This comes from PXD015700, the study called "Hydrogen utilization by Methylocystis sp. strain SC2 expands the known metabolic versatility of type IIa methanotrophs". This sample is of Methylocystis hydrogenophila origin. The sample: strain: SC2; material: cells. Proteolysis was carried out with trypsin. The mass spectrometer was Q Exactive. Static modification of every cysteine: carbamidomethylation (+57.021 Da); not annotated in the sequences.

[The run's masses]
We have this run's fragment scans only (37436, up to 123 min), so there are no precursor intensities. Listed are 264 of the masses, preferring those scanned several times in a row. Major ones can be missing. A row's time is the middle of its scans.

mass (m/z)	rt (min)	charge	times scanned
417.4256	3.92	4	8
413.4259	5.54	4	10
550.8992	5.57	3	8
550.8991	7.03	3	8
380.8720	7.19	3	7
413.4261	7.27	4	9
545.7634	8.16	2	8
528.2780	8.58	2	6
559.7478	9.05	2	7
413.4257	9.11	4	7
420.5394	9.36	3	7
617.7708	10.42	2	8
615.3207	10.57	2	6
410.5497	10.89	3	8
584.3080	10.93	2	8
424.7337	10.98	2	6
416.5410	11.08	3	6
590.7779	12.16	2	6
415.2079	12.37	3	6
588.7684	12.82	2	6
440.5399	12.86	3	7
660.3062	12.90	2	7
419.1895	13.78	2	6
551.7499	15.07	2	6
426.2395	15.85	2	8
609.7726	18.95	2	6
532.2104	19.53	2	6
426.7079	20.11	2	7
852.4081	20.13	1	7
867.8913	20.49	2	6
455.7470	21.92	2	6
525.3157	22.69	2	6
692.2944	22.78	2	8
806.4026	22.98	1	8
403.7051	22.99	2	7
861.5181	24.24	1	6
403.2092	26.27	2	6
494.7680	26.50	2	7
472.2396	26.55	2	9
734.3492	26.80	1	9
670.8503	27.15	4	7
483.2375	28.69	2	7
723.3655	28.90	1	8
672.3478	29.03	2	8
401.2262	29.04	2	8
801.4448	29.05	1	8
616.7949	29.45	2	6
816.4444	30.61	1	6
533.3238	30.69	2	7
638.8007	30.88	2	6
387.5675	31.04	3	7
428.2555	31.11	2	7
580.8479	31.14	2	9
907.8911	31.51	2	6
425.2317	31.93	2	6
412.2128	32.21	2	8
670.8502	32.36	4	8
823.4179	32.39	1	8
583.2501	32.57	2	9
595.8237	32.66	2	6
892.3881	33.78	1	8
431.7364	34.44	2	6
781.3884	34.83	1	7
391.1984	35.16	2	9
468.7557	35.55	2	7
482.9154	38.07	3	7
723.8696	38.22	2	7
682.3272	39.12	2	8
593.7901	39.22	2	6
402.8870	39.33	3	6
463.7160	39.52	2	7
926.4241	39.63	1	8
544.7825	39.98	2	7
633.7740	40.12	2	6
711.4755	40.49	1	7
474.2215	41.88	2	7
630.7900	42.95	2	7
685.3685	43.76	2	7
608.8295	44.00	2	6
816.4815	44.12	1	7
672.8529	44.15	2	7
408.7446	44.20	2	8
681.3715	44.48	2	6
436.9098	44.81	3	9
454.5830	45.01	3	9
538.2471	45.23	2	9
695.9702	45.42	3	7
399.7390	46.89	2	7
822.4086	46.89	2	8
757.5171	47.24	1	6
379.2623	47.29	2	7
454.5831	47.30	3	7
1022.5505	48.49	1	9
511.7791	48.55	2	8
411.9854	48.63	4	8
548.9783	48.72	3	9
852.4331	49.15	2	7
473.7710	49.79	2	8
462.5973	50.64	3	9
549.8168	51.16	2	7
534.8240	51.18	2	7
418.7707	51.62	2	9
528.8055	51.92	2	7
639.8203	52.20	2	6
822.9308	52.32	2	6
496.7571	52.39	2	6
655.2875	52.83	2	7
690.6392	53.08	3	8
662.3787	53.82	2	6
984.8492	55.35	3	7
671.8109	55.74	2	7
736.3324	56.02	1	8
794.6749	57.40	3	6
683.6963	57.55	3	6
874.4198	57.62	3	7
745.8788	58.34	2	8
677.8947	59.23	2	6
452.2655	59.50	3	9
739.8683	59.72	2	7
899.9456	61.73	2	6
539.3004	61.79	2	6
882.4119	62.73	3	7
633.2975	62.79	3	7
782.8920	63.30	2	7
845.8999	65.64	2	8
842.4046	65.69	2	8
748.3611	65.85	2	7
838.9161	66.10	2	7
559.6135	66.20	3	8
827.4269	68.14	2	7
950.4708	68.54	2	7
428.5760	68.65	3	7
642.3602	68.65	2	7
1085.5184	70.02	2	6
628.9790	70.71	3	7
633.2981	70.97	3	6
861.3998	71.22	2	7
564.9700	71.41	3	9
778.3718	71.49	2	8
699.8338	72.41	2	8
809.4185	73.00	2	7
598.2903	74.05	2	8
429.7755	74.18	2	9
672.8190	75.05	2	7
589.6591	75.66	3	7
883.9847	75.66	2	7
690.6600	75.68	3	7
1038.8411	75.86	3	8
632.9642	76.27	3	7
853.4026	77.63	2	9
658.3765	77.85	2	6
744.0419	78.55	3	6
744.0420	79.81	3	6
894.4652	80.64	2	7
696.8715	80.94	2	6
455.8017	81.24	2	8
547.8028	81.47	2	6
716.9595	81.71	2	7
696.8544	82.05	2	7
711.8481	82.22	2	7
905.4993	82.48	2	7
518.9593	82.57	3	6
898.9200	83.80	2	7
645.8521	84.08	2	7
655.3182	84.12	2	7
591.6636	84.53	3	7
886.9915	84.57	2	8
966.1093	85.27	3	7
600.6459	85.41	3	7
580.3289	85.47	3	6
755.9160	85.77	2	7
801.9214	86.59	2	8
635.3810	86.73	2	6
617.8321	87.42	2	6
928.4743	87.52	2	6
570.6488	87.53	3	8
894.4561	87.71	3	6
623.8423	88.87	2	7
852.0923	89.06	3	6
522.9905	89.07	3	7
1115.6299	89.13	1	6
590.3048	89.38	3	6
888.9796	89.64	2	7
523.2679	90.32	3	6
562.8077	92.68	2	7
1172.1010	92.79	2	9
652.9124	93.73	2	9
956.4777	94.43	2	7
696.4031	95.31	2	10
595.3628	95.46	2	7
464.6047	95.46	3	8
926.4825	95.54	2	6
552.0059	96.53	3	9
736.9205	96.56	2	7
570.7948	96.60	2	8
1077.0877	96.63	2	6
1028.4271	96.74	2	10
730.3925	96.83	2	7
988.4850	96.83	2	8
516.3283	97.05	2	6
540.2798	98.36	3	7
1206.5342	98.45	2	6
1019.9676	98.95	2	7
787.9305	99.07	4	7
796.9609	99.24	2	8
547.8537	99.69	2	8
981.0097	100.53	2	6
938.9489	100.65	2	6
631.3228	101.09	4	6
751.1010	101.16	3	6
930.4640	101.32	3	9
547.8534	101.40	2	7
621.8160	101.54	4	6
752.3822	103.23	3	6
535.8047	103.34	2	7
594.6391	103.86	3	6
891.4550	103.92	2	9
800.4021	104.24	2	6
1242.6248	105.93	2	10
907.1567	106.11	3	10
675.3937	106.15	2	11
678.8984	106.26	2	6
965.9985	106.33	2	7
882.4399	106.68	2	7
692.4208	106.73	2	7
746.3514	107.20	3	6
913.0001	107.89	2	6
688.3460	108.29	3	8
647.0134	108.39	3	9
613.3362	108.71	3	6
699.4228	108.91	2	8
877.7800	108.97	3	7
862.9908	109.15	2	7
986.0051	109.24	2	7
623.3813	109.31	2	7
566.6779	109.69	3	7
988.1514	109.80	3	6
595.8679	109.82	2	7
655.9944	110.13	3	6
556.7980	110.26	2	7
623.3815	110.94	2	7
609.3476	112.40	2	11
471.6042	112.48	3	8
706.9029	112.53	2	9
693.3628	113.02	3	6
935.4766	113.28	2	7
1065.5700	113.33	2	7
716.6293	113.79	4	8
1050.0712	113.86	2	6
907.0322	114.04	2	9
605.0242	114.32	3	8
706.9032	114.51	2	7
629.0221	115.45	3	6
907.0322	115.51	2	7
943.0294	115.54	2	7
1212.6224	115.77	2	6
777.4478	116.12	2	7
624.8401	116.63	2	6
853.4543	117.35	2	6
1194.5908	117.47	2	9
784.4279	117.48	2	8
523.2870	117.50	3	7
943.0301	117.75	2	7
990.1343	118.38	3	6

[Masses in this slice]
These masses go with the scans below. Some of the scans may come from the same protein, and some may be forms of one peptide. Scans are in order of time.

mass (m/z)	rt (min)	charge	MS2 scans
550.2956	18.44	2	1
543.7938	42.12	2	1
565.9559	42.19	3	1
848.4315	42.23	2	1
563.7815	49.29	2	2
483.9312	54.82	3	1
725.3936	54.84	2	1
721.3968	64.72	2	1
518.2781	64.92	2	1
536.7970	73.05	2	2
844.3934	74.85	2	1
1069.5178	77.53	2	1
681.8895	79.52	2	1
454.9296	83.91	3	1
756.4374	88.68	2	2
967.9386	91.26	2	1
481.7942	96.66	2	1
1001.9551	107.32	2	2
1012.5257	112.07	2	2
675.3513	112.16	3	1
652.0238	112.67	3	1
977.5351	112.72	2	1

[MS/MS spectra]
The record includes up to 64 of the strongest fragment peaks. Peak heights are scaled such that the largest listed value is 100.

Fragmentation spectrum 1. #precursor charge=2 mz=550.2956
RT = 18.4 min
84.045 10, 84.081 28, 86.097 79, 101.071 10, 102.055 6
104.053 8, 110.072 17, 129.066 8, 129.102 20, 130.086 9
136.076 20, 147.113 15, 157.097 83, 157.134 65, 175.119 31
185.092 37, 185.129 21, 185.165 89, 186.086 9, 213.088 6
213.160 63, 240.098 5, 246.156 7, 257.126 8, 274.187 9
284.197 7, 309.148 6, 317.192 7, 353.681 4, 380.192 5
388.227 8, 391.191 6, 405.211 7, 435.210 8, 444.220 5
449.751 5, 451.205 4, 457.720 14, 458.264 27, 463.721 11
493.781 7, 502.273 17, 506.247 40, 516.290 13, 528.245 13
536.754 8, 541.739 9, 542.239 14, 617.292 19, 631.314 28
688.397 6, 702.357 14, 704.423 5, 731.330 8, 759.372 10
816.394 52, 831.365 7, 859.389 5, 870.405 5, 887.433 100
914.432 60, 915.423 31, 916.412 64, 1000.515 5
Labelled peaks:
| m/z | ion |
|---|---|
| 175.119 | y1 |
| 246.156 | y2 |
| 317.192 | y3 |
| 388.227 | y4 |
| 502.273 | y5 |
| 631.314 | y6 |
| 759.372 | y7 |
| 380.192 | y7²⁺ |
| 816.394 | y8 |
| 887.433 | y9 |
| 444.220 | y9²⁺ |
| 1000.515 | y10 |
| 213.160 | b2 |
| 284.197 | b3 |
| 870.405 | y9-NH3 |
| 435.210 | y9-H2O²⁺ |
| 185.165 | a2 |
| 257.126 | internal AGQ |
| 84.045 | immonium E-H2O |
| 86.097 | immonium L/I |
| 101.071 | immonium Q |
| 102.055 | immonium E |
Best candidate: VLAGQENAAAR (prob. 99%)
Protein: Exodeoxyribonuclease 7 large subunit (xseA, A0A3G8M3Y1, Methylocystis rosea)

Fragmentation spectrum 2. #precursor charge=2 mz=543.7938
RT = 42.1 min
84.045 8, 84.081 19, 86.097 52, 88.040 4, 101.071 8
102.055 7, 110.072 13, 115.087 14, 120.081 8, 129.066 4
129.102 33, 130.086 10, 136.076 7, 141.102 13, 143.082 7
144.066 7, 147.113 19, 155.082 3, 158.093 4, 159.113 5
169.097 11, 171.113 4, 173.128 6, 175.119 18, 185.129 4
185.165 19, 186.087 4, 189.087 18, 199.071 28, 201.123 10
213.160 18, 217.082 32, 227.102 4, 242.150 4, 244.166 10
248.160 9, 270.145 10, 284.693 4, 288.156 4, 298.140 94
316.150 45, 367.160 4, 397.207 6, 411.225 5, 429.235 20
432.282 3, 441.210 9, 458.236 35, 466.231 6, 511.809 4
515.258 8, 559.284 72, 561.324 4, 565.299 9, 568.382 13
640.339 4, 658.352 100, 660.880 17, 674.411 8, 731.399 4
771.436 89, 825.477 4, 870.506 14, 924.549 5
Labelled peaks:
| m/z | ion |
|---|---|
| 175.119 | y1 |
| 458.236 | y4 |
| 559.284 | y5 |
| 658.352 | y6 |
| 771.436 | y7 |
| 870.506 | y8 |
| 217.082 | b2 |
| 316.150 | b3 |
| 429.235 | b4 |
| 158.093 | y1-NH3 |
| 441.210 | y4-NH3 |
| 640.339 | y6-H2O |
| 199.071 | b2-H2O |
| 298.140 | b3-H2O |
| 411.225 | b4-H2O |
| 88.040 | a1 |
| 189.087 | a2 |
| 288.156 | a3 |
| 155.082 | internal PG |
| 173.128 | internal TV-CO |
| 185.165 | internal VL-CO |
| 201.123 | internal TV |
| 213.160 | internal VL |
| 84.045 | immonium E-H2O |
| 86.097 | immonium L/I |
| 102.055 | immonium E |
Best candidate: DTVLVTPGER (prob. 99%)
Protein: Multicopper oxidase CueO (EHO51_10665, A0A3G8M578, Methylocystis rosea)

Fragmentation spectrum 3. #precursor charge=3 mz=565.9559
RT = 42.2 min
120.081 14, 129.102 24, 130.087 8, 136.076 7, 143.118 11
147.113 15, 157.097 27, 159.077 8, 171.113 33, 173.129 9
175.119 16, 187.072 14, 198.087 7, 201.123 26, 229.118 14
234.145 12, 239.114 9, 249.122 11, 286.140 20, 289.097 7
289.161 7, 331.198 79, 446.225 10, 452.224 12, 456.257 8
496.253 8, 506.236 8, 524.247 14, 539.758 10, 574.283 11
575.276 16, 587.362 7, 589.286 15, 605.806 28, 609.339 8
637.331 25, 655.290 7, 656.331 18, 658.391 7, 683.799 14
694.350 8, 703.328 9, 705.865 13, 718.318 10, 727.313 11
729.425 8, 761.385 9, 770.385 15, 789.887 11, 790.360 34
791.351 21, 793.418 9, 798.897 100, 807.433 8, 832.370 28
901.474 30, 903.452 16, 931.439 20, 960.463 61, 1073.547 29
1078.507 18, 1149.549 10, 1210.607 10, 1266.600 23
Labelled peaks:
| m/z | ion |
|---|---|
| 147.113 | y1 |
| 234.145 | y2 |
| 331.198 | y3 |
| 446.225 | y4 |
| 574.283 | y5 |
| 703.328 | y6 |
| 790.360 | y7 |
| 452.224 | y8²⁺ |
| 960.463 | y9 |
| 1073.547 | y10 |
| 1210.607 | y11 |
| 605.806 | y11²⁺ |
| 656.331 | y12²⁺ |
| 705.865 | y13²⁺ |
| 770.385 | y14²⁺ |
| 798.897 | y15²⁺ |
| 157.097 | b2 |
| 286.140 | b3 |
| 793.418 | b8 |
| 130.087 | y1-NH3 |
| 761.385 | y14-H2O²⁺ |
| 789.887 | y15-H2O²⁺ |
| 129.102 | a2 |
| 143.118 | internal LG-CO |
| 159.077 | internal GE-CO |
| 171.113 | internal LG |
| 173.129 | internal VT-CO |
| 187.072 | internal GE |
| 201.123 | internal VT |
| 229.118 | internal EV |
| 239.114 | internal TH |
Best candidate: VGEVTHLGISEQDPSK (prob. 99%)
Protein: MCE family protein (F7D13_10395, A0ABX6EKI5, Methylocystis rosea)

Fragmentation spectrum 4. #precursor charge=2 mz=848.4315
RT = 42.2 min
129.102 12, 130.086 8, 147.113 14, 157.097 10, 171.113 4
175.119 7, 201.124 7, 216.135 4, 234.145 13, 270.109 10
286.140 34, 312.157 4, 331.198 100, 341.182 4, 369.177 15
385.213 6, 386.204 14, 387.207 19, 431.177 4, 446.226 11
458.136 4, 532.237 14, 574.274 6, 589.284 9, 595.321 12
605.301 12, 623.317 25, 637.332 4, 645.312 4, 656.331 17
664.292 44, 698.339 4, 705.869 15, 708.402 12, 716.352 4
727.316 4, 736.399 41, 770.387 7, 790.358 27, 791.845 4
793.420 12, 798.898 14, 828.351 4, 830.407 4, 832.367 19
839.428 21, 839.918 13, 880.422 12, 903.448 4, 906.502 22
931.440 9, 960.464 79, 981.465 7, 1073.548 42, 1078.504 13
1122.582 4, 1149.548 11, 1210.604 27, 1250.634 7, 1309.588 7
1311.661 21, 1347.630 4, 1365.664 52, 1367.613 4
Same neutral mass as scan 3, at another charge and at about the same time. Recurring here: that scan's y7, y9, y10, y11, y12²⁺, y13²⁺, y14²⁺ and y15²⁺.
Labelled peaks:
| m/z | ion |
|---|---|
| 147.113 | y1 |
| 234.145 | y2 |
| 331.198 | y3 |
| 446.226 | y4 |
| 790.358 | y7 |
| 903.448 | y8 |
| 960.464 | y9 |
| 1073.548 | y10 |
| 1210.604 | y11 |
| 1311.661 | y12 |
| 656.331 | y12²⁺ |
| 705.869 | y13²⁺ |
| 770.387 | y14²⁺ |
| 798.898 | y15²⁺ |
| 157.097 | b2 |
| 286.140 | b3 |
| 385.213 | b4 |
| 623.317 | b6 |
| 736.399 | b7 |
| 793.420 | b8 |
| 906.502 | b9 |
| 1122.582 | b11 |
| 1250.634 | b12 |
| 1365.664 | b13 |
| 130.086 | y1-NH3 |
| 216.135 | y2-H2O |
| 605.301 | b6-H2O |
| 129.102 | a2 |
| 595.321 | a6 |
| 708.402 | a7 |
| 839.428 | precursor-H2O²⁺ |
| 839.918 | precursor-NH3²⁺ |
| 171.113 | internal LG |
| 201.124 | internal VT |
Best candidate: VGEVTHLGISEQDPSK (prob. 99%)
Protein: MCE family protein (F7D13_10395, A0ABX6EKI5, Methylocystis rosea)

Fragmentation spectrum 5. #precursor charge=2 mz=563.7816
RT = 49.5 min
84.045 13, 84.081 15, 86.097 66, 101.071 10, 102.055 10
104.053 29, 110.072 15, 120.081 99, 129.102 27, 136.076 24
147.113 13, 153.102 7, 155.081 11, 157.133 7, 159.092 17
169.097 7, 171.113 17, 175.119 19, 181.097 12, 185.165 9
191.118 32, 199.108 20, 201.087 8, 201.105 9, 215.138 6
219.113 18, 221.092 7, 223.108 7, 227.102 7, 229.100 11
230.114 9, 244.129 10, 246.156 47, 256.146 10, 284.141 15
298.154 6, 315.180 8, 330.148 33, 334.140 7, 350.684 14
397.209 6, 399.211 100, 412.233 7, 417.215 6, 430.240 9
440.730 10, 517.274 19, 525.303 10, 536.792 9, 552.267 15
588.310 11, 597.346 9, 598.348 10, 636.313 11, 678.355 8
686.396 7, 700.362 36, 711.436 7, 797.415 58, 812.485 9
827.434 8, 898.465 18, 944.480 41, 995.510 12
Labelled peaks:
| m/z | ion |
|---|---|
| 175.119 | y1 |
| 246.156 | y2 |
| 700.362 | y6 |
| 350.684 | y6²⁺ |
| 797.415 | y7 |
| 399.211 | y7²⁺ |
| 898.465 | y8 |
| 995.510 | y9 |
| 229.100 | b2 |
| 330.148 | b3 |
| 440.730 | y8-H2O²⁺ |
| 201.105 | a2 |
| 171.113 | internal PT-CO |
| 181.097 | internal PT-H2O |
| 199.108 | internal PT |
| 552.267 | internal PPLED |
| 84.045 | immonium E-H2O |
| 86.097 | immonium L/I |
| 102.055 | immonium E |
| 104.053 | immonium M |
Best candidate: MPTPPLEDAR (prob. 99%)
Protein: Uncharacterized protein (EHO51_03135, A0A3G8M1L1, Methylocystis rosea)

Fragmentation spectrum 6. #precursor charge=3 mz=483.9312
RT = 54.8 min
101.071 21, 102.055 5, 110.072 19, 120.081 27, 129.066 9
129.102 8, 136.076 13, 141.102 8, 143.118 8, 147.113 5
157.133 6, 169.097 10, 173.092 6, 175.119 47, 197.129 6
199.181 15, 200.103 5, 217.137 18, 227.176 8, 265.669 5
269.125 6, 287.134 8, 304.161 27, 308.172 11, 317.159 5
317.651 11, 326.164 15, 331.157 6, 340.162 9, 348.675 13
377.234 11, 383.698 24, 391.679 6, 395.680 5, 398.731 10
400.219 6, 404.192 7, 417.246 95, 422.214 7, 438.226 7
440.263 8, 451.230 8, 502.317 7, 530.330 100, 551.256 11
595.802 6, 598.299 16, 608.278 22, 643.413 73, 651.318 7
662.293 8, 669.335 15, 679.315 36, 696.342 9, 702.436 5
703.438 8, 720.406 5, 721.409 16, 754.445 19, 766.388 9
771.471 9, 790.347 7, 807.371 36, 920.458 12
Labelled peaks:
| m/z | ion |
|---|---|
| 175.119 | y1 |
| 304.161 | y2 |
| 417.246 | y3 |
| 530.330 | y4 |
| 265.669 | y4²⁺ |
| 643.413 | y5 |
| 771.471 | y6 |
| 308.172 | b3 |
| 422.214 | b4 |
| 551.256 | b5 |
| 608.278 | b6 |
| 679.315 | b7 |
| 340.162 | b7²⁺ |
| 807.371 | b8 |
| 404.192 | b8²⁺ |
| 920.458 | b9 |
| 287.134 | y2-NH3 |
| 400.219 | y3-NH3 |
| 754.445 | y6-NH3 |
| 377.234 | y6-H2O²⁺ |
| 662.293 | b7-NH3 |
| 331.157 | b7-H2O²⁺ |
| 790.347 | b8-NH3 |
| 395.680 | b8-NH3²⁺ |
| 143.118 | a2 |
| 651.318 | a7 |
| 129.066 | internal GA |
| 199.181 | internal LL-CO |
| 200.103 | internal AQ |
| 227.176 | internal LL |
| 101.071 | immonium Q |
| 102.055 | immonium E |
| 110.072 | immonium H |
Best candidate: GLHNEGAQLLLER (prob. 99%)
Protein: UPF0262 protein EHO51_08900 (EHO51_08900, A0A3G8M538, Methylocystis rosea)

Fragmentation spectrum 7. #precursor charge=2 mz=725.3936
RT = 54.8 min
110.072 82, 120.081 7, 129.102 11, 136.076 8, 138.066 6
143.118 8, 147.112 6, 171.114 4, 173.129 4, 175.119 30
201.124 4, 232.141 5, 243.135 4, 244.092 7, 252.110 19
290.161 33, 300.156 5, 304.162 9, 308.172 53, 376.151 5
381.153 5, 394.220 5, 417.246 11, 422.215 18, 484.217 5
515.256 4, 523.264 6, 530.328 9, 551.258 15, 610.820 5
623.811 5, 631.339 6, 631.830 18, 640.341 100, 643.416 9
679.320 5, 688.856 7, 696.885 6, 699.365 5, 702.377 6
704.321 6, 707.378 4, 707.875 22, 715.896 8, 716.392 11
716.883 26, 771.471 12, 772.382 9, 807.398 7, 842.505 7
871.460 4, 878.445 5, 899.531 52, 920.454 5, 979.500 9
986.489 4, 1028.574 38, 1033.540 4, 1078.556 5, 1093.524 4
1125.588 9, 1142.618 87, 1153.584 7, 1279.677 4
Same neutral mass as scan 6, at another charge and at about the same time. Shared peaks include that scan's b7, b9, y1, y2, y3, y4, y5 and y6.
Labelled peaks:
| m/z | ion |
|---|---|
| 175.119 | y1 |
| 304.162 | y2 |
| 417.246 | y3 |
| 530.328 | y4 |
| 643.416 | y5 |
| 771.471 | y6 |
| 842.505 | y7 |
| 899.531 | y8 |
| 1028.574 | y9 |
| 1142.618 | y10 |
| 1279.677 | y11 |
| 640.341 | y11²⁺ |
| 696.885 | y12²⁺ |
| 171.114 | b2 |
| 308.172 | b3 |
| 422.215 | b4 |
| 551.258 | b5 |
| 679.320 | b7 |
| 920.454 | b9 |
| 1033.540 | b10 |
| 1125.588 | y10-NH3 |
| 631.339 | y11-H2O²⁺ |
| 631.830 | y11-NH3²⁺ |
| 290.161 | b3-H2O |
| 143.118 | a2 |
| 394.220 | a4 |
| 523.264 | a5 |
| 716.392 | precursor-H2O²⁺ |
| 716.883 | precursor-NH3²⁺ |
| 243.135 | internal LE |
| 244.092 | internal NE |
| 252.110 | internal HN |
| 381.153 | internal HNE |
| 110.072 | immonium H |
Best candidate: GLHNEGAQLLLER (prob. 99%)
Protein: UPF0262 protein EHO51_08900 (EHO51_08900, A0A3G8M538, Methylocystis rosea)

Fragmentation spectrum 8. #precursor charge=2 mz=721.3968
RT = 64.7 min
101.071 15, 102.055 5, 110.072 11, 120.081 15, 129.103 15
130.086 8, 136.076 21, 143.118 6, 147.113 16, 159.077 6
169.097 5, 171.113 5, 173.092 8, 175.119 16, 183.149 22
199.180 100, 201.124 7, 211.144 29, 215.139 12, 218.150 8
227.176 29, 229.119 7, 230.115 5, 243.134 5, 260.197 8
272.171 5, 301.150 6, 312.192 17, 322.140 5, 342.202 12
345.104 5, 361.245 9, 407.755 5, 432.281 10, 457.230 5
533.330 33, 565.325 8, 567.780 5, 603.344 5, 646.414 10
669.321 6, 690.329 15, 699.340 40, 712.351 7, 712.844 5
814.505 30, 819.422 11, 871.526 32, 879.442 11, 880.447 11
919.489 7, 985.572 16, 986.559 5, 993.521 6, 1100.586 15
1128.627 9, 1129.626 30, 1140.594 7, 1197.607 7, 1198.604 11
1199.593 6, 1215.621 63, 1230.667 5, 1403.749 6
Labelled peaks:
| m/z | ion |
|---|---|
| 147.113 | y1 |
| 260.197 | y2 |
| 361.245 | y3 |
| 432.281 | y4 |
| 533.330 | y5 |
| 646.414 | y6 |
| 814.505 | y8 |
| 407.755 | y8²⁺ |
| 871.526 | y9 |
| 985.572 | y10 |
| 1100.586 | y11 |
| 1215.621 | y12 |
| 227.176 | b2 |
| 342.202 | b3 |
| 457.230 | b4 |
| 129.103 | y1-H2O |
| 130.086 | y1-NH3 |
| 1197.607 | y12-H2O |
| 1198.604 | y12-NH3 |
| 199.180 | a2 |
| 169.097 | internal PA |
| 173.092 | internal TA |
| 201.124 | internal ID-CO |
| 215.139 | internal IT |
| 229.119 | internal ID |
| 345.104 | internal DDN |
Best candidate: LIDDNGPAITATLK (prob. 99%)
Protein: MCE family protein (F7D13_10395, A0ABX6EKI5, Methylocystis rosea)

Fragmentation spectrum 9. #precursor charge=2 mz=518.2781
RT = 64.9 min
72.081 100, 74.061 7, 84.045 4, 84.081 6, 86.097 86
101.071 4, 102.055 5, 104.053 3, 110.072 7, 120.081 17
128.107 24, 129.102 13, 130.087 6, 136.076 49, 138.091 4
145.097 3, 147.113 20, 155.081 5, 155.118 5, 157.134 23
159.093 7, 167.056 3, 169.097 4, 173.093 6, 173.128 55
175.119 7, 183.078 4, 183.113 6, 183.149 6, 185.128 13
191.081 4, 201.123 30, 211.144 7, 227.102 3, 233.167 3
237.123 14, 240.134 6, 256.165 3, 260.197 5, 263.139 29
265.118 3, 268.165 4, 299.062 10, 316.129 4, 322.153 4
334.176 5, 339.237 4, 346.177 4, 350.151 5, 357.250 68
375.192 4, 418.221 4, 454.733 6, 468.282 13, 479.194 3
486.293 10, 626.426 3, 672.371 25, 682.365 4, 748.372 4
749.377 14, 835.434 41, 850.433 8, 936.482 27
Labelled peaks:
| m/z | ion |
|---|---|
| 147.113 | y1 |
| 260.197 | y2 |
| 357.250 | y3 |
| 486.293 | y4 |
| 672.371 | y5 |
| 835.434 | y6 |
| 418.221 | y6²⁺ |
| 936.482 | y7 |
| 201.123 | b2 |
| 129.102 | y1-H2O |
| 130.087 | y1-NH3 |
| 339.237 | y3-H2O |
| 468.282 | y4-H2O |
| 183.113 | b2-H2O |
| 346.177 | b3-H2O |
| 173.128 | a2 |
| 183.149 | internal PL-CO |
| 211.144 | internal PL |
| 227.102 | internal EP |
| 237.123 | internal TY-CO |
| 265.118 | internal TY |
| 316.129 | internal WE |
| 322.153 | internal YW-CO |
| 350.151 | internal YW |
| 479.194 | internal YWE |
| 72.081 | immonium V |
| 74.061 | immonium T |
| 84.045 | immonium E-H2O |
| 84.081 | immonium K-NH3 |
| 86.097 | immonium L/I |
| 102.055 | immonium E |
| 136.076 | immonium Y |
| 159.093 | immonium W |
Best candidate: VTYWEPLK (prob. 99%)
Protein: S9 family peptidase (F7D13_04190, A0ABX6EF02, Methylocystis rosea)

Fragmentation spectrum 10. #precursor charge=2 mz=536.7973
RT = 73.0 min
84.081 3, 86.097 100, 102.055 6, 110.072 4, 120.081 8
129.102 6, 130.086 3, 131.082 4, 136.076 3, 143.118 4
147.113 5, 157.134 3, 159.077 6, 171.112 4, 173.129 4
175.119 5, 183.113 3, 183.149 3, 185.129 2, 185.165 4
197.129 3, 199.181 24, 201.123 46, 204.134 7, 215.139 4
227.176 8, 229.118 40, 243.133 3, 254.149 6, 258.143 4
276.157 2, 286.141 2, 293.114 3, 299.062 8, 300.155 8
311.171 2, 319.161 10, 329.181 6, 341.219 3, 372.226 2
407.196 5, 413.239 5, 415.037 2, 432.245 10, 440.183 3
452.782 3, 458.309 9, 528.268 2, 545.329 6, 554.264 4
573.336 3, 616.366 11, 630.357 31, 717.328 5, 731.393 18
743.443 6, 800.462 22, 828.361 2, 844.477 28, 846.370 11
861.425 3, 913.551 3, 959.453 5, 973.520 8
Labelled peaks:
| m/z | ion |
|---|---|
| 147.113 | y1 |
| 204.134 | y2 |
| 319.161 | y3 |
| 432.245 | y4 |
| 545.329 | y5 |
| 616.366 | y6 |
| 731.393 | y7 |
| 844.477 | y8 |
| 973.520 | y9 |
| 229.118 | b2 |
| 528.268 | b5 |
| 129.102 | y1-H2O |
| 130.086 | y1-NH3 |
| 201.123 | a2 |
| 157.134 | internal AL-CO |
| 185.129 | internal AL |
| 199.181 | internal LL-CO |
| 215.139 | internal EI-CO |
| 227.176 | internal LL |
| 243.133 | internal EI |
| 286.141 | internal LDG |
| 300.155 | internal IDA |
| 413.239 | internal IDAL |
| 84.081 | immonium K-NH3 |
| 86.097 | immonium L/I |
| 102.055 | immonium E |
Best candidate: VEIDALLDGK (prob. 99%)
Protein: Uncharacterized protein (EHO51_03135, A0A3G8M1L1, Methylocystis rosea)
Looks chimeric with: ASLGIGDGLLR [z=2] - b2 159.077, y1 175.119, b4 329.181, y4 458.309, y5 573.336, y6 630.357, y7 743.443, y8 800.462, y9 913.551

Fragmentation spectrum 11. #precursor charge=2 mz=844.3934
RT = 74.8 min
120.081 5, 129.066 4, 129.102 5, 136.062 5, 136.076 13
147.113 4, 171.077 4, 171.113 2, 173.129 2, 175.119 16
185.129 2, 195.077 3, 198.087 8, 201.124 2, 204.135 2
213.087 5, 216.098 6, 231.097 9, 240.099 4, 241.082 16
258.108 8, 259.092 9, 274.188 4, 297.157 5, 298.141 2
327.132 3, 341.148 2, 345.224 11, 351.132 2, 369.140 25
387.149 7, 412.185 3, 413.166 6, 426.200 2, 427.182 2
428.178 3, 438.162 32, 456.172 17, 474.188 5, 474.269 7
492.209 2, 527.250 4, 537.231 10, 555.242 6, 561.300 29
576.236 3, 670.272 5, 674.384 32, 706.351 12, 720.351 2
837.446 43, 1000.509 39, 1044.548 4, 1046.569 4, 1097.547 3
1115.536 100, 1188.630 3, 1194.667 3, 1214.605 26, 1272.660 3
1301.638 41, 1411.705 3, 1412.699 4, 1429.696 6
Labelled peaks:
| m/z | ion |
|---|---|
| 175.119 | y1 |
| 274.188 | y2 |
| 345.224 | y3 |
| 474.269 | y4 |
| 561.300 | y5 |
| 674.384 | y6 |
| 837.446 | y7 |
| 1000.509 | y8 |
| 1115.536 | y9 |
| 1214.605 | y10 |
| 1301.638 | y11 |
| 1429.696 | y12 |
| 259.092 | b2 |
| 387.149 | b3 |
| 474.188 | b4 |
| 706.351 | y12-H2O²⁺ |
| 241.082 | b2-H2O |
| 369.140 | b3-H2O |
| 456.172 | b4-H2O |
| 555.242 | b5-H2O |
| 670.272 | b6-H2O |
| 231.097 | a2 |
| 171.113 | internal AV |
| 173.129 | internal LS-CO |
| 198.087 | internal QS-H2O |
| 201.124 | internal LS |
| 216.098 | internal QS |
| 240.099 | internal EQ-H2O |
| 258.108 | internal EQ |
| 327.132 | internal YY |
| 527.250 | internal YYLS |
| 136.076 | immonium Y |
Best candidate: EEQSVDYYLSEAVR (prob. 99%)
Protein: Uncharacterized protein (EHO51_03135, A0A3G8M1L1, Methylocystis rosea)

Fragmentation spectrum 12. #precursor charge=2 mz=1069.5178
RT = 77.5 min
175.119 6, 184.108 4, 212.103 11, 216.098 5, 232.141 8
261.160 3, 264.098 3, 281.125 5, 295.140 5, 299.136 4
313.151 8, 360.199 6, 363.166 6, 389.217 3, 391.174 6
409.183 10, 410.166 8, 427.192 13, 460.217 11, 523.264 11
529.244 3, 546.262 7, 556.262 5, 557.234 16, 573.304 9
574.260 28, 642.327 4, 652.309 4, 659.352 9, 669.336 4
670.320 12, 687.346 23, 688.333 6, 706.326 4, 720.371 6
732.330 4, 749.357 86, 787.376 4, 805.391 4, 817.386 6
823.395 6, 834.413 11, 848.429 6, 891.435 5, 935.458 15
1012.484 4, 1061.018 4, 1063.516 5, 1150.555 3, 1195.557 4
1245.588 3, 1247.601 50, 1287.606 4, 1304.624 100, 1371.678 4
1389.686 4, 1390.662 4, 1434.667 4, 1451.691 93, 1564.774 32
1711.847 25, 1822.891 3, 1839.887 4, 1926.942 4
Labelled peaks:
| m/z | ion |
|---|---|
| 175.119 | y1 |
| 232.141 | y2 |
| 360.199 | y3 |
| 523.264 | y4 |
| 652.309 | y5 |
| 749.357 | y6 |
| 848.429 | y7 |
| 935.458 | y8 |
| 1063.516 | y9 |
| 1150.555 | y10 |
| 1247.601 | y11 |
| 1304.624 | y12 |
| 1451.691 | y13 |
| 1564.774 | y14 |
| 1711.847 | y15 |
| 1839.887 | y16 |
| 1926.942 | y17 |
| 212.103 | b2 |
| 299.136 | b3 |
| 427.192 | b4 |
| 574.260 | b5 |
| 687.346 | b6 |
| 834.413 | b7 |
| 891.435 | b8 |
| 1389.686 | b13 |
| 732.330 | y6-NH3 |
| 1287.606 | y12-NH3 |
| 1434.667 | y13-NH3 |
| 1822.891 | y16-NH3 |
| 281.125 | b3-H2O |
| 409.183 | b4-H2O |
| 410.166 | b4-NH3 |
| 557.234 | b5-NH3 |
| 669.336 | b6-H2O |
| 670.320 | b6-NH3 |
| 817.386 | b7-NH3 |
| 1371.678 | b13-H2O |
| 184.108 | a2 |
| 659.352 | a6 |
| 216.098 | internal SQ |
| 261.160 | internal FI |
| 295.140 | internal PSQ-H2O |
| 313.151 | internal PSQ |
| 363.166 | internal SQF |
| 389.217 | internal QFI |
| 460.217 | internal PSQF |
| 573.304 | internal PSQFI |
| 720.371 | internal PSQFIF |
Best candidate: NPSQFIFGPSQSVPEYQGR (prob. 99%)
Protein: MCE family protein (F7D13_10395, A0ABX6EKI5, Methylocystis rosea)

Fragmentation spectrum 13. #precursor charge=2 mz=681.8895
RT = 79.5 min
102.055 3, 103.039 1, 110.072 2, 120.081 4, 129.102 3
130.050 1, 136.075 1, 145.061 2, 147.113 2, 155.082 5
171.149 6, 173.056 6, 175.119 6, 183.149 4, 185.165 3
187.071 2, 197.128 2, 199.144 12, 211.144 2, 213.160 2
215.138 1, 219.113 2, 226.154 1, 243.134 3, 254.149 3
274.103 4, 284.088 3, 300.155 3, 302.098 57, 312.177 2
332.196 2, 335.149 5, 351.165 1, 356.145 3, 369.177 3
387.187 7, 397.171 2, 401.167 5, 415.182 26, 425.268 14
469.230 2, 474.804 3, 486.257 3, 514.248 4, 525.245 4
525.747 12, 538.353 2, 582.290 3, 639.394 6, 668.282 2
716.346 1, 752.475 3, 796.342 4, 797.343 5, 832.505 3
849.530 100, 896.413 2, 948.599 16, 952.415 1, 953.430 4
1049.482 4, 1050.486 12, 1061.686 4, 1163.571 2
Labelled peaks:
| m/z | ion |
|---|---|
| 175.119 | y1 |
| 312.177 | y2 |
| 538.353 | y4 |
| 639.394 | y5 |
| 752.475 | y6 |
| 849.530 | y7 |
| 948.599 | y8 |
| 474.804 | y8²⁺ |
| 1061.686 | y9 |
| 173.056 | b2 |
| 302.098 | b3 |
| 415.182 | b4 |
| 514.248 | b5 |
| 832.505 | y7-NH3 |
| 284.088 | b3-H2O |
| 397.171 | b4-H2O |
| 145.061 | a2 |
| 274.103 | a3 |
| 387.187 | a4 |
| 486.257 | a5 |
| 183.149 | internal PI-CO |
| 185.165 | internal IV-CO |
| 187.071 | internal GE |
| 197.128 | internal VP |
| 211.144 | internal PI |
| 213.160 | internal IV |
| 215.138 | internal IT |
| 243.134 | internal EI |
| 300.155 | internal GEI |
| 102.055 | immonium E |
| 110.072 | immonium H |
Best candidate: DGEIVPITLLHR (prob. 99%)
Protein: S9 family peptidase (F7D13_04190, A0ABX6EF02, Methylocystis rosea)

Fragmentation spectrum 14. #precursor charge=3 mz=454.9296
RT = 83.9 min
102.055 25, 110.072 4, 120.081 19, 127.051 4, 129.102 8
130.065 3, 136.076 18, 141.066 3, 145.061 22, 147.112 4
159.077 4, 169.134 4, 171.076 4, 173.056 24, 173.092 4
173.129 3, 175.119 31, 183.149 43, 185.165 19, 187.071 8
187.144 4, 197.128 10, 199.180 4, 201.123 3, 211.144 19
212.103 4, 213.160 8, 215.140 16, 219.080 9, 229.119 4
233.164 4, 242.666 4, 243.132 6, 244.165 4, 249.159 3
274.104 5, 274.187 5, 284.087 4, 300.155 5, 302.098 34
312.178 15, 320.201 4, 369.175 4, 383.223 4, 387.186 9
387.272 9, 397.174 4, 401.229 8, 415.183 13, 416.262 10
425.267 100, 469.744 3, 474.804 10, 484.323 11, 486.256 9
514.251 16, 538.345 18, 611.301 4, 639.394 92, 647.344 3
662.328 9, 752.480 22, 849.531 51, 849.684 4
The same neutral mass as scan 13, in a different charge state, but 4 min later. Recurring here: that scan's b5, y1, y2, y4, y5, y6, y7 and y8²⁺.
Labelled peaks:
| m/z | ion |
|---|---|
| 175.119 | y1 |
| 312.178 | y2 |
| 425.267 | y3 |
| 538.345 | y4 |
| 639.394 | y5 |
| 320.201 | y5²⁺ |
| 752.480 | y6 |
| 849.531 | y7 |
| 474.804 | y8²⁺ |
| 173.056 | b2 |
| 302.098 | b3 |
| 415.183 | b4 |
| 514.251 | b5 |
| 611.301 | b6 |
| 416.262 | y7-H2O²⁺ |
| 284.087 | b3-H2O |
| 397.174 | b4-H2O |
| 145.061 | a2 |
| 274.104 | a3 |
| 387.186 | a4 |
| 486.256 | a5 |
| 159.077 | internal GE-CO |
| 169.134 | internal VP-CO |
| 183.149 | internal PI-CO |
| 185.165 | internal IV-CO |
| 187.071 | internal GE |
| 187.144 | internal IT-CO |
| 197.128 | internal VP |
| 211.144 | internal PI |
| 213.160 | internal IV |
| 215.140 | internal IT |
| 243.132 | internal EI |
| 300.155 | internal GEI |
| 102.055 | immonium E |
| 110.072 | immonium H |
Best candidate: DGEIVPITLLHR (prob. 99%)
Protein: S9 family peptidase (F7D13_04190, A0ABX6EF02, Methylocystis rosea)

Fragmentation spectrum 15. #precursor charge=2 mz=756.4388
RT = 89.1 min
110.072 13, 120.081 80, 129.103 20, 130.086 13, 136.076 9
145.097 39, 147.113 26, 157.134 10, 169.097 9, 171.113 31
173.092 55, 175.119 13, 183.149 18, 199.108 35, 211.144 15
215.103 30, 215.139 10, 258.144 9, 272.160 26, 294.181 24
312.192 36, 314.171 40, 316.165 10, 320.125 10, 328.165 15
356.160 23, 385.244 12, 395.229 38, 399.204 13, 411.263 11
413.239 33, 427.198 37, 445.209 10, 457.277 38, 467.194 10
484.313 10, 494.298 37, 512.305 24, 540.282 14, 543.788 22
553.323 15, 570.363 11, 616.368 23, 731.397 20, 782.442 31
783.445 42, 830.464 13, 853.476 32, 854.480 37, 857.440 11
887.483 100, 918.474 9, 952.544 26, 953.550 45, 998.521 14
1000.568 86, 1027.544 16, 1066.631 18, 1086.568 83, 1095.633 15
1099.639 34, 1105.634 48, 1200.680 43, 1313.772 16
Labelled peaks:
| m/z | ion |
|---|---|
| 147.113 | y1 |
| 616.368 | y6 |
| 731.397 | y7 |
| 830.464 | y8 |
| 887.483 | y9 |
| 1000.568 | y10 |
| 1099.639 | y11 |
| 1200.680 | y12 |
| 1313.772 | y13 |
| 199.108 | b2 |
| 312.192 | b3 |
| 413.239 | b4 |
| 512.305 | b5 |
| 129.103 | y1-H2O |
| 130.086 | y1-NH3 |
| 258.144 | y2-H2O |
| 484.313 | y4-H2O |
| 294.181 | b3-H2O |
| 395.229 | b4-H2O |
| 494.298 | b5-H2O |
| 1105.634 | b12-H2O |
| 171.113 | a2 |
| 385.244 | a4 |
| 183.149 | internal PL-CO |
| 211.144 | internal PL |
| 215.103 | internal VD |
| 215.139 | internal LT |
| 411.263 | internal PLTV |
Best candidate: TPLTVIGVDGGLLEK (prob. 99%)
Protein: Multicopper oxidase CueO (EHO51_10665, A0A3G8M578, Methylocystis rosea)
Looks chimeric with: EPFAIVAPDLPGGVK [z=2] - b4 445.209, y5 457.277, y6 570.363, y8 782.442, y9 853.476, y10 952.544

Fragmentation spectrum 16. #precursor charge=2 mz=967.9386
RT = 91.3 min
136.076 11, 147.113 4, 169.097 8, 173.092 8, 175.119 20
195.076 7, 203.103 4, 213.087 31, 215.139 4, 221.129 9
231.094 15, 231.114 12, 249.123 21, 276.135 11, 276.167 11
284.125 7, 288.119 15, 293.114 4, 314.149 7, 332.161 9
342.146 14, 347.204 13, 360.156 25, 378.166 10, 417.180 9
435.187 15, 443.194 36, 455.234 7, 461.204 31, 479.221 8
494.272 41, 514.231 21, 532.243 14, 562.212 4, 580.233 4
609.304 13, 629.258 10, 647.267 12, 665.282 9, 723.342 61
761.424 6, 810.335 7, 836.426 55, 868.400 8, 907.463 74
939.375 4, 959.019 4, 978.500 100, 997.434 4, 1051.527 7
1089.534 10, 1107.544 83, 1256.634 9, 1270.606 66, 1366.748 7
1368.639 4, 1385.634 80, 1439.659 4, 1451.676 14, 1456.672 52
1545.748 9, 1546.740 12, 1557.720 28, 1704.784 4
Labelled peaks:
| m/z | ion |
|---|---|
| 175.119 | y1 |
| 276.167 | y2 |
| 347.204 | y3 |
| 494.272 | y4 |
| 609.304 | y5 |
| 723.342 | y6 |
| 836.426 | y7 |
| 907.463 | y8 |
| 978.500 | y9 |
| 1107.544 | y10 |
| 1270.606 | y11 |
| 1385.634 | y12 |
| 1456.672 | y13 |
| 1557.720 | y14 |
| 1704.784 | y15 |
| 378.166 | b3 |
| 665.282 | b6 |
| 1089.534 | y10-H2O |
| 213.087 | b2-H2O |
| 360.156 | b3-H2O |
| 461.204 | b4-H2O |
| 532.243 | b5-H2O |
| 647.267 | b6-H2O |
| 810.335 | b7-H2O |
| 939.375 | b8-H2O |
| 203.103 | a2 |
| 173.092 | internal TA |
| 221.129 | internal TF-CO |
| 231.114 | internal TF-H2O |
| 249.123 | internal TF |
| 288.119 | internal TAD |
| 293.114 | internal YE |
| 435.187 | internal FTAD |
| 136.076 | immonium Y |
Best candidate: ETFTADYEAAINDFATR (prob. 99%)
Protein: Uncharacterized protein (EHO51_03135, A0A3G8M1L1, Methylocystis rosea)

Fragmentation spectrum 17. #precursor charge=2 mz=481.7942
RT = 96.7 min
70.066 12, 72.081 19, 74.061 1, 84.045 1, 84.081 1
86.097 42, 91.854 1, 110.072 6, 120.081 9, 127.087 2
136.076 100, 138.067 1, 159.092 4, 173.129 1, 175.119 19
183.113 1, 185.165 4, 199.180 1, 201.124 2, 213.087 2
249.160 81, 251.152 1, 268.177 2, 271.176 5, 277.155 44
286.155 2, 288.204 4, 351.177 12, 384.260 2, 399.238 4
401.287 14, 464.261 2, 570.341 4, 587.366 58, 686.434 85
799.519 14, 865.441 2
Labelled peaks:
| m/z | ion |
|---|---|
| 175.119 | y1 |
| 288.204 | y2 |
| 401.287 | y3 |
| 587.366 | y4 |
| 686.434 | y5 |
| 799.519 | y6 |
| 277.155 | b2 |
| 271.176 | y2-NH3 |
| 384.260 | y3-NH3 |
| 570.341 | y4-NH3 |
| 249.160 | a2 |
| 286.155 | internal VW |
| 399.238 | internal LVW |
| 72.081 | immonium V |
| 86.097 | immonium L/I |
| 136.076 | immonium Y |
| 159.092 | immonium W |
Best candidate: YLVWLLR (prob. 99%)
Protein: S9 family peptidase (F7D13_04190, A0ABX6EF02, Methylocystis rosea)

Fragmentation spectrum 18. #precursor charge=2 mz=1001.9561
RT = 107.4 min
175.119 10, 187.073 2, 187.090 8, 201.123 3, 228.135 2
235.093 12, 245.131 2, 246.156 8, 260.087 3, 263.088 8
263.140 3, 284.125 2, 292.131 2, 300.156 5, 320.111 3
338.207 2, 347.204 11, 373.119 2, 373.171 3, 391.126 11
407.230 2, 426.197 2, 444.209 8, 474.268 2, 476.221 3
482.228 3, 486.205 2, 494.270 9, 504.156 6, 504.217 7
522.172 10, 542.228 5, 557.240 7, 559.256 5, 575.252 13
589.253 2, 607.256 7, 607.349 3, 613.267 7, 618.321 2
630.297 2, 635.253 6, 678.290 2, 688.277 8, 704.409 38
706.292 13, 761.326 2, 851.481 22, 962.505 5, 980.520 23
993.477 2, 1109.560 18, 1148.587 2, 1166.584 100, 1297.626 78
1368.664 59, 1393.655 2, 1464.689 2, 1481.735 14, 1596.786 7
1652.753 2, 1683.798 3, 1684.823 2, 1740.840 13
Labelled peaks:
| m/z | ion |
|---|---|
| 175.119 | y1 |
| 246.156 | y2 |
| 347.204 | y3 |
| 494.270 | y4 |
| 607.349 | y5 |
| 704.409 | y6 |
| 851.481 | y7 |
| 980.520 | y8 |
| 1109.560 | y9 |
| 1166.584 | y10 |
| 1297.626 | y11 |
| 1368.664 | y12 |
| 1481.735 | y13 |
| 1596.786 | y14 |
| 1683.798 | y15 |
| 1740.840 | y16 |
| 263.088 | b2 |
| 320.111 | b3 |
| 522.172 | b5 |
| 635.253 | b6 |
| 706.292 | b7 |
| 962.505 | y8-H2O |
| 1148.587 | y10-H2O |
| 504.156 | b5-H2O |
| 688.277 | b7-H2O |
| 235.093 | a2 |
| 607.256 | a6 |
| 678.290 | a7 |
| 187.073 | internal GE |
| 260.087 | internal GSD |
| 300.156 | internal DLA |
| 373.171 | internal GSDL |
| 391.126 | internal MGSD |
Best candidate: MMGSDLAMGEEFPLFTAR (prob. 99%)
Protein: a variant or close relative of Multicopper oxidase CueO (EHO51_10665, A0A3G8M578, Methylocystis rosea)

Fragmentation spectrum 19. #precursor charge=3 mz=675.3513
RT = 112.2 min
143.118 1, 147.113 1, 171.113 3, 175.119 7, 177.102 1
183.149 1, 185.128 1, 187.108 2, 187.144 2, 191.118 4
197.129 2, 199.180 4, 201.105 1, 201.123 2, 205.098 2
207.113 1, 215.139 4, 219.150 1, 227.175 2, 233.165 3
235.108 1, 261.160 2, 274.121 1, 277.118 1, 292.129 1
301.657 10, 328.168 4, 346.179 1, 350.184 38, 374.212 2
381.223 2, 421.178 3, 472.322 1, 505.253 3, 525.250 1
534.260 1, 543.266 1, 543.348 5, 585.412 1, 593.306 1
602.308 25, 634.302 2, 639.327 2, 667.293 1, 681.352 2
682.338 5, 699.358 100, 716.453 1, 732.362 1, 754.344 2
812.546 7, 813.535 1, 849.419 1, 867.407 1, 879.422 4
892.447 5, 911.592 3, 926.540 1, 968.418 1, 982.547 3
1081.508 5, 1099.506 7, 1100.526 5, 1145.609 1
Labelled peaks:
| m/z | ion |
|---|---|
| 175.119 | y1 |
| 374.212 | y3 |
| 505.253 | y4 |
| 602.308 | y5 |
| 301.657 | y5²⁺ |
| 699.358 | y6 |
| 350.184 | y6²⁺ |
| 982.547 | y9 |
| 1145.609 | y10 |
| 215.139 | b2 |
| 346.179 | b3 |
| 732.362 | b7 |
| 879.422 | b8 |
| 1099.506 | b10 |
| 682.338 | y6-NH3 |
| 197.129 | b2-H2O |
| 328.168 | b3-H2O |
| 1081.508 | b10-H2O |
| 187.144 | a2 |
| 143.118 | internal GL-CO |
| 171.113 | internal GL |
| 199.180 | internal LI-CO |
| 201.123 | internal LS |
| 227.175 | internal LI |
| 277.118 | internal EF |
| 525.250 | internal PPMAQ |
Best candidate: LTMLSGEFYGLIPPMAQR (prob. 99%)
Protein: Multicopper oxidase CueO (EHO51_10665, A0A3G8M578, Methylocystis rosea)

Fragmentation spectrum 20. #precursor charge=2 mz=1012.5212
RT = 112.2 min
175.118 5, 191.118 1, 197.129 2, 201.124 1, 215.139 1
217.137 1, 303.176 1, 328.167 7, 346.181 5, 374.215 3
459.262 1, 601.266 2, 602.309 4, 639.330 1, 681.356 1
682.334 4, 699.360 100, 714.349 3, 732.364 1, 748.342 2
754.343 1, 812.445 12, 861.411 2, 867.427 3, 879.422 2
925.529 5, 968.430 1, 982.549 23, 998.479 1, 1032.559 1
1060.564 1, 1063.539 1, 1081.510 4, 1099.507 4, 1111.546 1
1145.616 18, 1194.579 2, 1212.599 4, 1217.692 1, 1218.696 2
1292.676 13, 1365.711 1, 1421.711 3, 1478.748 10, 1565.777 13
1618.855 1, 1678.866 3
Same neutral mass as scan 19, at another charge and at about the same time. Recurring here: scan 19's b8, b10, y1, y3, y5, y6, y9 and y10.
Labelled peaks:
| m/z | ion |
|---|---|
| 175.118 | y1 |
| 303.176 | y2 |
| 374.215 | y3 |
| 602.309 | y5 |
| 699.360 | y6 |
| 812.445 | y7 |
| 925.529 | y8 |
| 982.549 | y9 |
| 1145.616 | y10 |
| 1292.676 | y11 |
| 1421.711 | y12 |
| 1478.748 | y13 |
| 1565.777 | y14 |
| 1678.866 | y15 |
| 215.139 | b2 |
| 346.181 | b3 |
| 459.262 | b4 |
| 732.364 | b7 |
| 879.422 | b8 |
| 1099.507 | b10 |
| 1212.599 | b11 |
| 682.334 | y6-NH3 |
| 197.129 | b2-H2O |
| 328.167 | b3-H2O |
| 714.349 | b7-H2O |
| 861.411 | b8-H2O |
| 1081.510 | b10-H2O |
| 1194.579 | b11-H2O |
| 201.124 | internal LS |
Best candidate: LTMLSGEFYGLIPPMAQR (prob. 99%)
Protein: Multicopper oxidase CueO (EHO51_10665, A0A3G8M578, Methylocystis rosea)

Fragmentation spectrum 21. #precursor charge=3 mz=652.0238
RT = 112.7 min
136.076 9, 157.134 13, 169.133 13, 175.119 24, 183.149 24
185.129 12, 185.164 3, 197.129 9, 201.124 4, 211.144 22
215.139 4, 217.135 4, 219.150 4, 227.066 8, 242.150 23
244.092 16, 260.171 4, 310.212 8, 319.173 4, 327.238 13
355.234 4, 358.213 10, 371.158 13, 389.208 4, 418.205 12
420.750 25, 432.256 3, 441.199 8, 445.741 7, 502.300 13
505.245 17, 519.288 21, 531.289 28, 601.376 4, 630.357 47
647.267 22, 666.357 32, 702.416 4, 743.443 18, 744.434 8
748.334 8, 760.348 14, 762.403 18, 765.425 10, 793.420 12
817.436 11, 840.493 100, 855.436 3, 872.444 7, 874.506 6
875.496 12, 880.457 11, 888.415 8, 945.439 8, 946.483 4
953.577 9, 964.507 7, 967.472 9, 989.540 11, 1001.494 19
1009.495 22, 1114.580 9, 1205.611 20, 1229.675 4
Labelled peaks:
| m/z | ion |
|---|---|
| 175.119 | y1 |
| 418.205 | y3 |
| 531.289 | y4 |
| 630.357 | y5 |
| 743.443 | y6 |
| 840.493 | y7 |
| 420.750 | y7²⁺ |
| 953.577 | y8 |
| 185.129 | b2 |
| 242.150 | b3 |
| 355.234 | b4 |
| 872.444 | b9 |
| 1001.494 | b10 |
| 1114.580 | b11 |
| 157.134 | a2 |
| 327.238 | a4 |
| 183.149 | internal LP-CO |
| 211.144 | internal LP |
| 244.092 | internal QD |
| 310.212 | internal PLV |
| 371.158 | internal PSGE |
| 647.267 | internal PSGEFE |
Best candidate: ALGLPSGEFEIPLVIQDR (prob. 99%)
Protein: Multicopper oxidase CueO (EHO51_10665, A0A3G8M578, Methylocystis rosea)

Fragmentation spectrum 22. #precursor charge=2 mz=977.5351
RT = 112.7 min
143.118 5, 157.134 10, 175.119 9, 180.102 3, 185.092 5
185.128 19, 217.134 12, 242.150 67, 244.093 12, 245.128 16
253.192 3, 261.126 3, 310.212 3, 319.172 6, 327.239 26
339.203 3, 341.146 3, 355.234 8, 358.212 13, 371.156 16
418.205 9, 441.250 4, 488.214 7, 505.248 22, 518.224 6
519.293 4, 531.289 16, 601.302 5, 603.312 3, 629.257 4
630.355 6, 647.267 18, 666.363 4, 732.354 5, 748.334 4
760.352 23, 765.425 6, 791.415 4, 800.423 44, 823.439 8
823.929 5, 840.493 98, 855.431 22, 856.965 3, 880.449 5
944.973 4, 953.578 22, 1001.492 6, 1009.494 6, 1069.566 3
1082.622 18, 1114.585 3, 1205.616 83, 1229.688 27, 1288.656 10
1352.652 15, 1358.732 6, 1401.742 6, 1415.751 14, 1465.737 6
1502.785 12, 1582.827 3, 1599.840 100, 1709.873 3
Same neutral mass as scan 21, in a different charge state and at about the same time. Recurring here: scan 21's b10, b11, y1, y3, y4, y5, y7 and y8.
Labelled peaks:
| m/z | ion |
|---|---|
| 175.119 | y1 |
| 418.205 | y3 |
| 531.289 | y4 |
| 630.355 | y5 |
| 840.493 | y7 |
| 953.578 | y8 |
| 1082.622 | y9 |
| 1229.688 | y10 |
| 1358.732 | y11 |
| 1415.751 | y12 |
| 1502.785 | y13 |
| 1599.840 | y14 |
| 800.423 | y14²⁺ |
| 856.965 | y15²⁺ |
| 185.128 | b2 |
| 242.150 | b3 |
| 355.234 | b4 |
| 1001.492 | b10 |
| 1114.585 | b11 |
| 791.415 | y14-H2O²⁺ |
| 157.134 | a2 |
| 327.239 | a4 |
| 185.092 | internal PS |
| 244.093 | internal QD |
| 310.212 | internal PLV |
| 371.156 | internal PSGE |
| 518.224 | internal PSGEF |
| 647.267 | internal PSGEFE |
Best candidate: ALGLPSGEFEIPLVIQDR (prob. 99%)
Protein: Multicopper oxidase CueO (EHO51_10665, A0A3G8M578, Methylocystis rosea)

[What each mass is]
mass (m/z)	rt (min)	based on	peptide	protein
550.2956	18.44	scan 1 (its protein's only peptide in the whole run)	VLAGQENAAAR	xseA (rests on one peptide)
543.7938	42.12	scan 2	DTVLVTPGER	Multicopper oxidase CueO (A0A3G8M578)
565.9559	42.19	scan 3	VGEVTHLGISEQDPSK	MCE family protein (A0ABX6EKI5)
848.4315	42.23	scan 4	VGEVTHLGISEQDPSK	MCE family protein (A0ABX6EKI5)
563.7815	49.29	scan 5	MPTPPLEDAR	Uncharacterized protein (A0A3G8M1L1)
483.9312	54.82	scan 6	GLHNEGAQLLLER	UPF0262 protein EHO51_08900 (A0A3G8M538)
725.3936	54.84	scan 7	GLHNEGAQLLLER	UPF0262 protein EHO51_08900 (A0A3G8M538)
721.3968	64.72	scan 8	LIDDNGPAITATLK	MCE family protein (A0ABX6EKI5)
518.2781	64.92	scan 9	VTYWEPLK	S9 family peptidase (A0ABX6EF02)
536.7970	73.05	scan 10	VEIDALLDGK	Uncharacterized protein (A0A3G8M1L1)
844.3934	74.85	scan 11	EEQSVDYYLSEAVR	Uncharacterized protein (A0A3G8M1L1)
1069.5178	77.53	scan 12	NPSQFIFGPSQSVPEYQGR	MCE family protein (A0ABX6EKI5)
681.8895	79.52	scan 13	DGEIVPITLLHR	S9 family peptidase (A0ABX6EF02)
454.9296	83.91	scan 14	DGEIVPITLLHR	S9 family peptidase (A0ABX6EF02)
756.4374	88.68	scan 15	TPLTVIGVDGGLLEK	Multicopper oxidase CueO (A0A3G8M578)
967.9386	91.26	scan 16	ETFTADYEAAINDFATR	Uncharacterized protein (A0A3G8M1L1)
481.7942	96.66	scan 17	YLVWLLR	S9 family peptidase (A0ABX6EF02)
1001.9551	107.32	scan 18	MMGSDLAMGEEFPLFTAR	a variant or close relative of Multicopper oxidase CueO (A0A3G8M578)
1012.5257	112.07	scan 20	LTMLSGEFYGLIPPMAQR	Multicopper oxidase CueO (A0A3G8M578)
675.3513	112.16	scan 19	LTMLSGEFYGLIPPMAQR	Multicopper oxidase CueO (A0A3G8M578)
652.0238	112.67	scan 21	ALGLPSGEFEIPLVIQDR	Multicopper oxidase CueO (A0A3G8M578)
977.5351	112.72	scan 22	ALGLPSGEFEIPLVIQDR	Multicopper oxidase CueO (A0A3G8M578)

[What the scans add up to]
- Scans 2, 15, 18, 19, 20, 21 and 22: 5 peptides of Multicopper oxidase CueO (EHO51_10665, A0A3G8M578, Methylocystis rosea) or of its close relatives.
- Scans 3, 4, 8 and 12: 3 peptides of MCE family protein (F7D13_10395, A0ABX6EKI5, Methylocystis rosea). These scans cover residues 63-78, 164-177 and 282-300 of its 300 residues.
- Scans 5, 10, 11 and 16: 4 peptides of Uncharacterized protein (EHO51_03135, A0A3G8M1L1, Methylocystis rosea). These scans cover residues 77-93, 99-112 and 219-238 of its 272 residues.
- Scans 9, 13, 14 and 17: 3 peptides of S9 family peptidase (F7D13_04190, A0ABX6EF02, Methylocystis rosea). These scans cover residues 354-360, 453-464 and 650-657 of its 720 residues.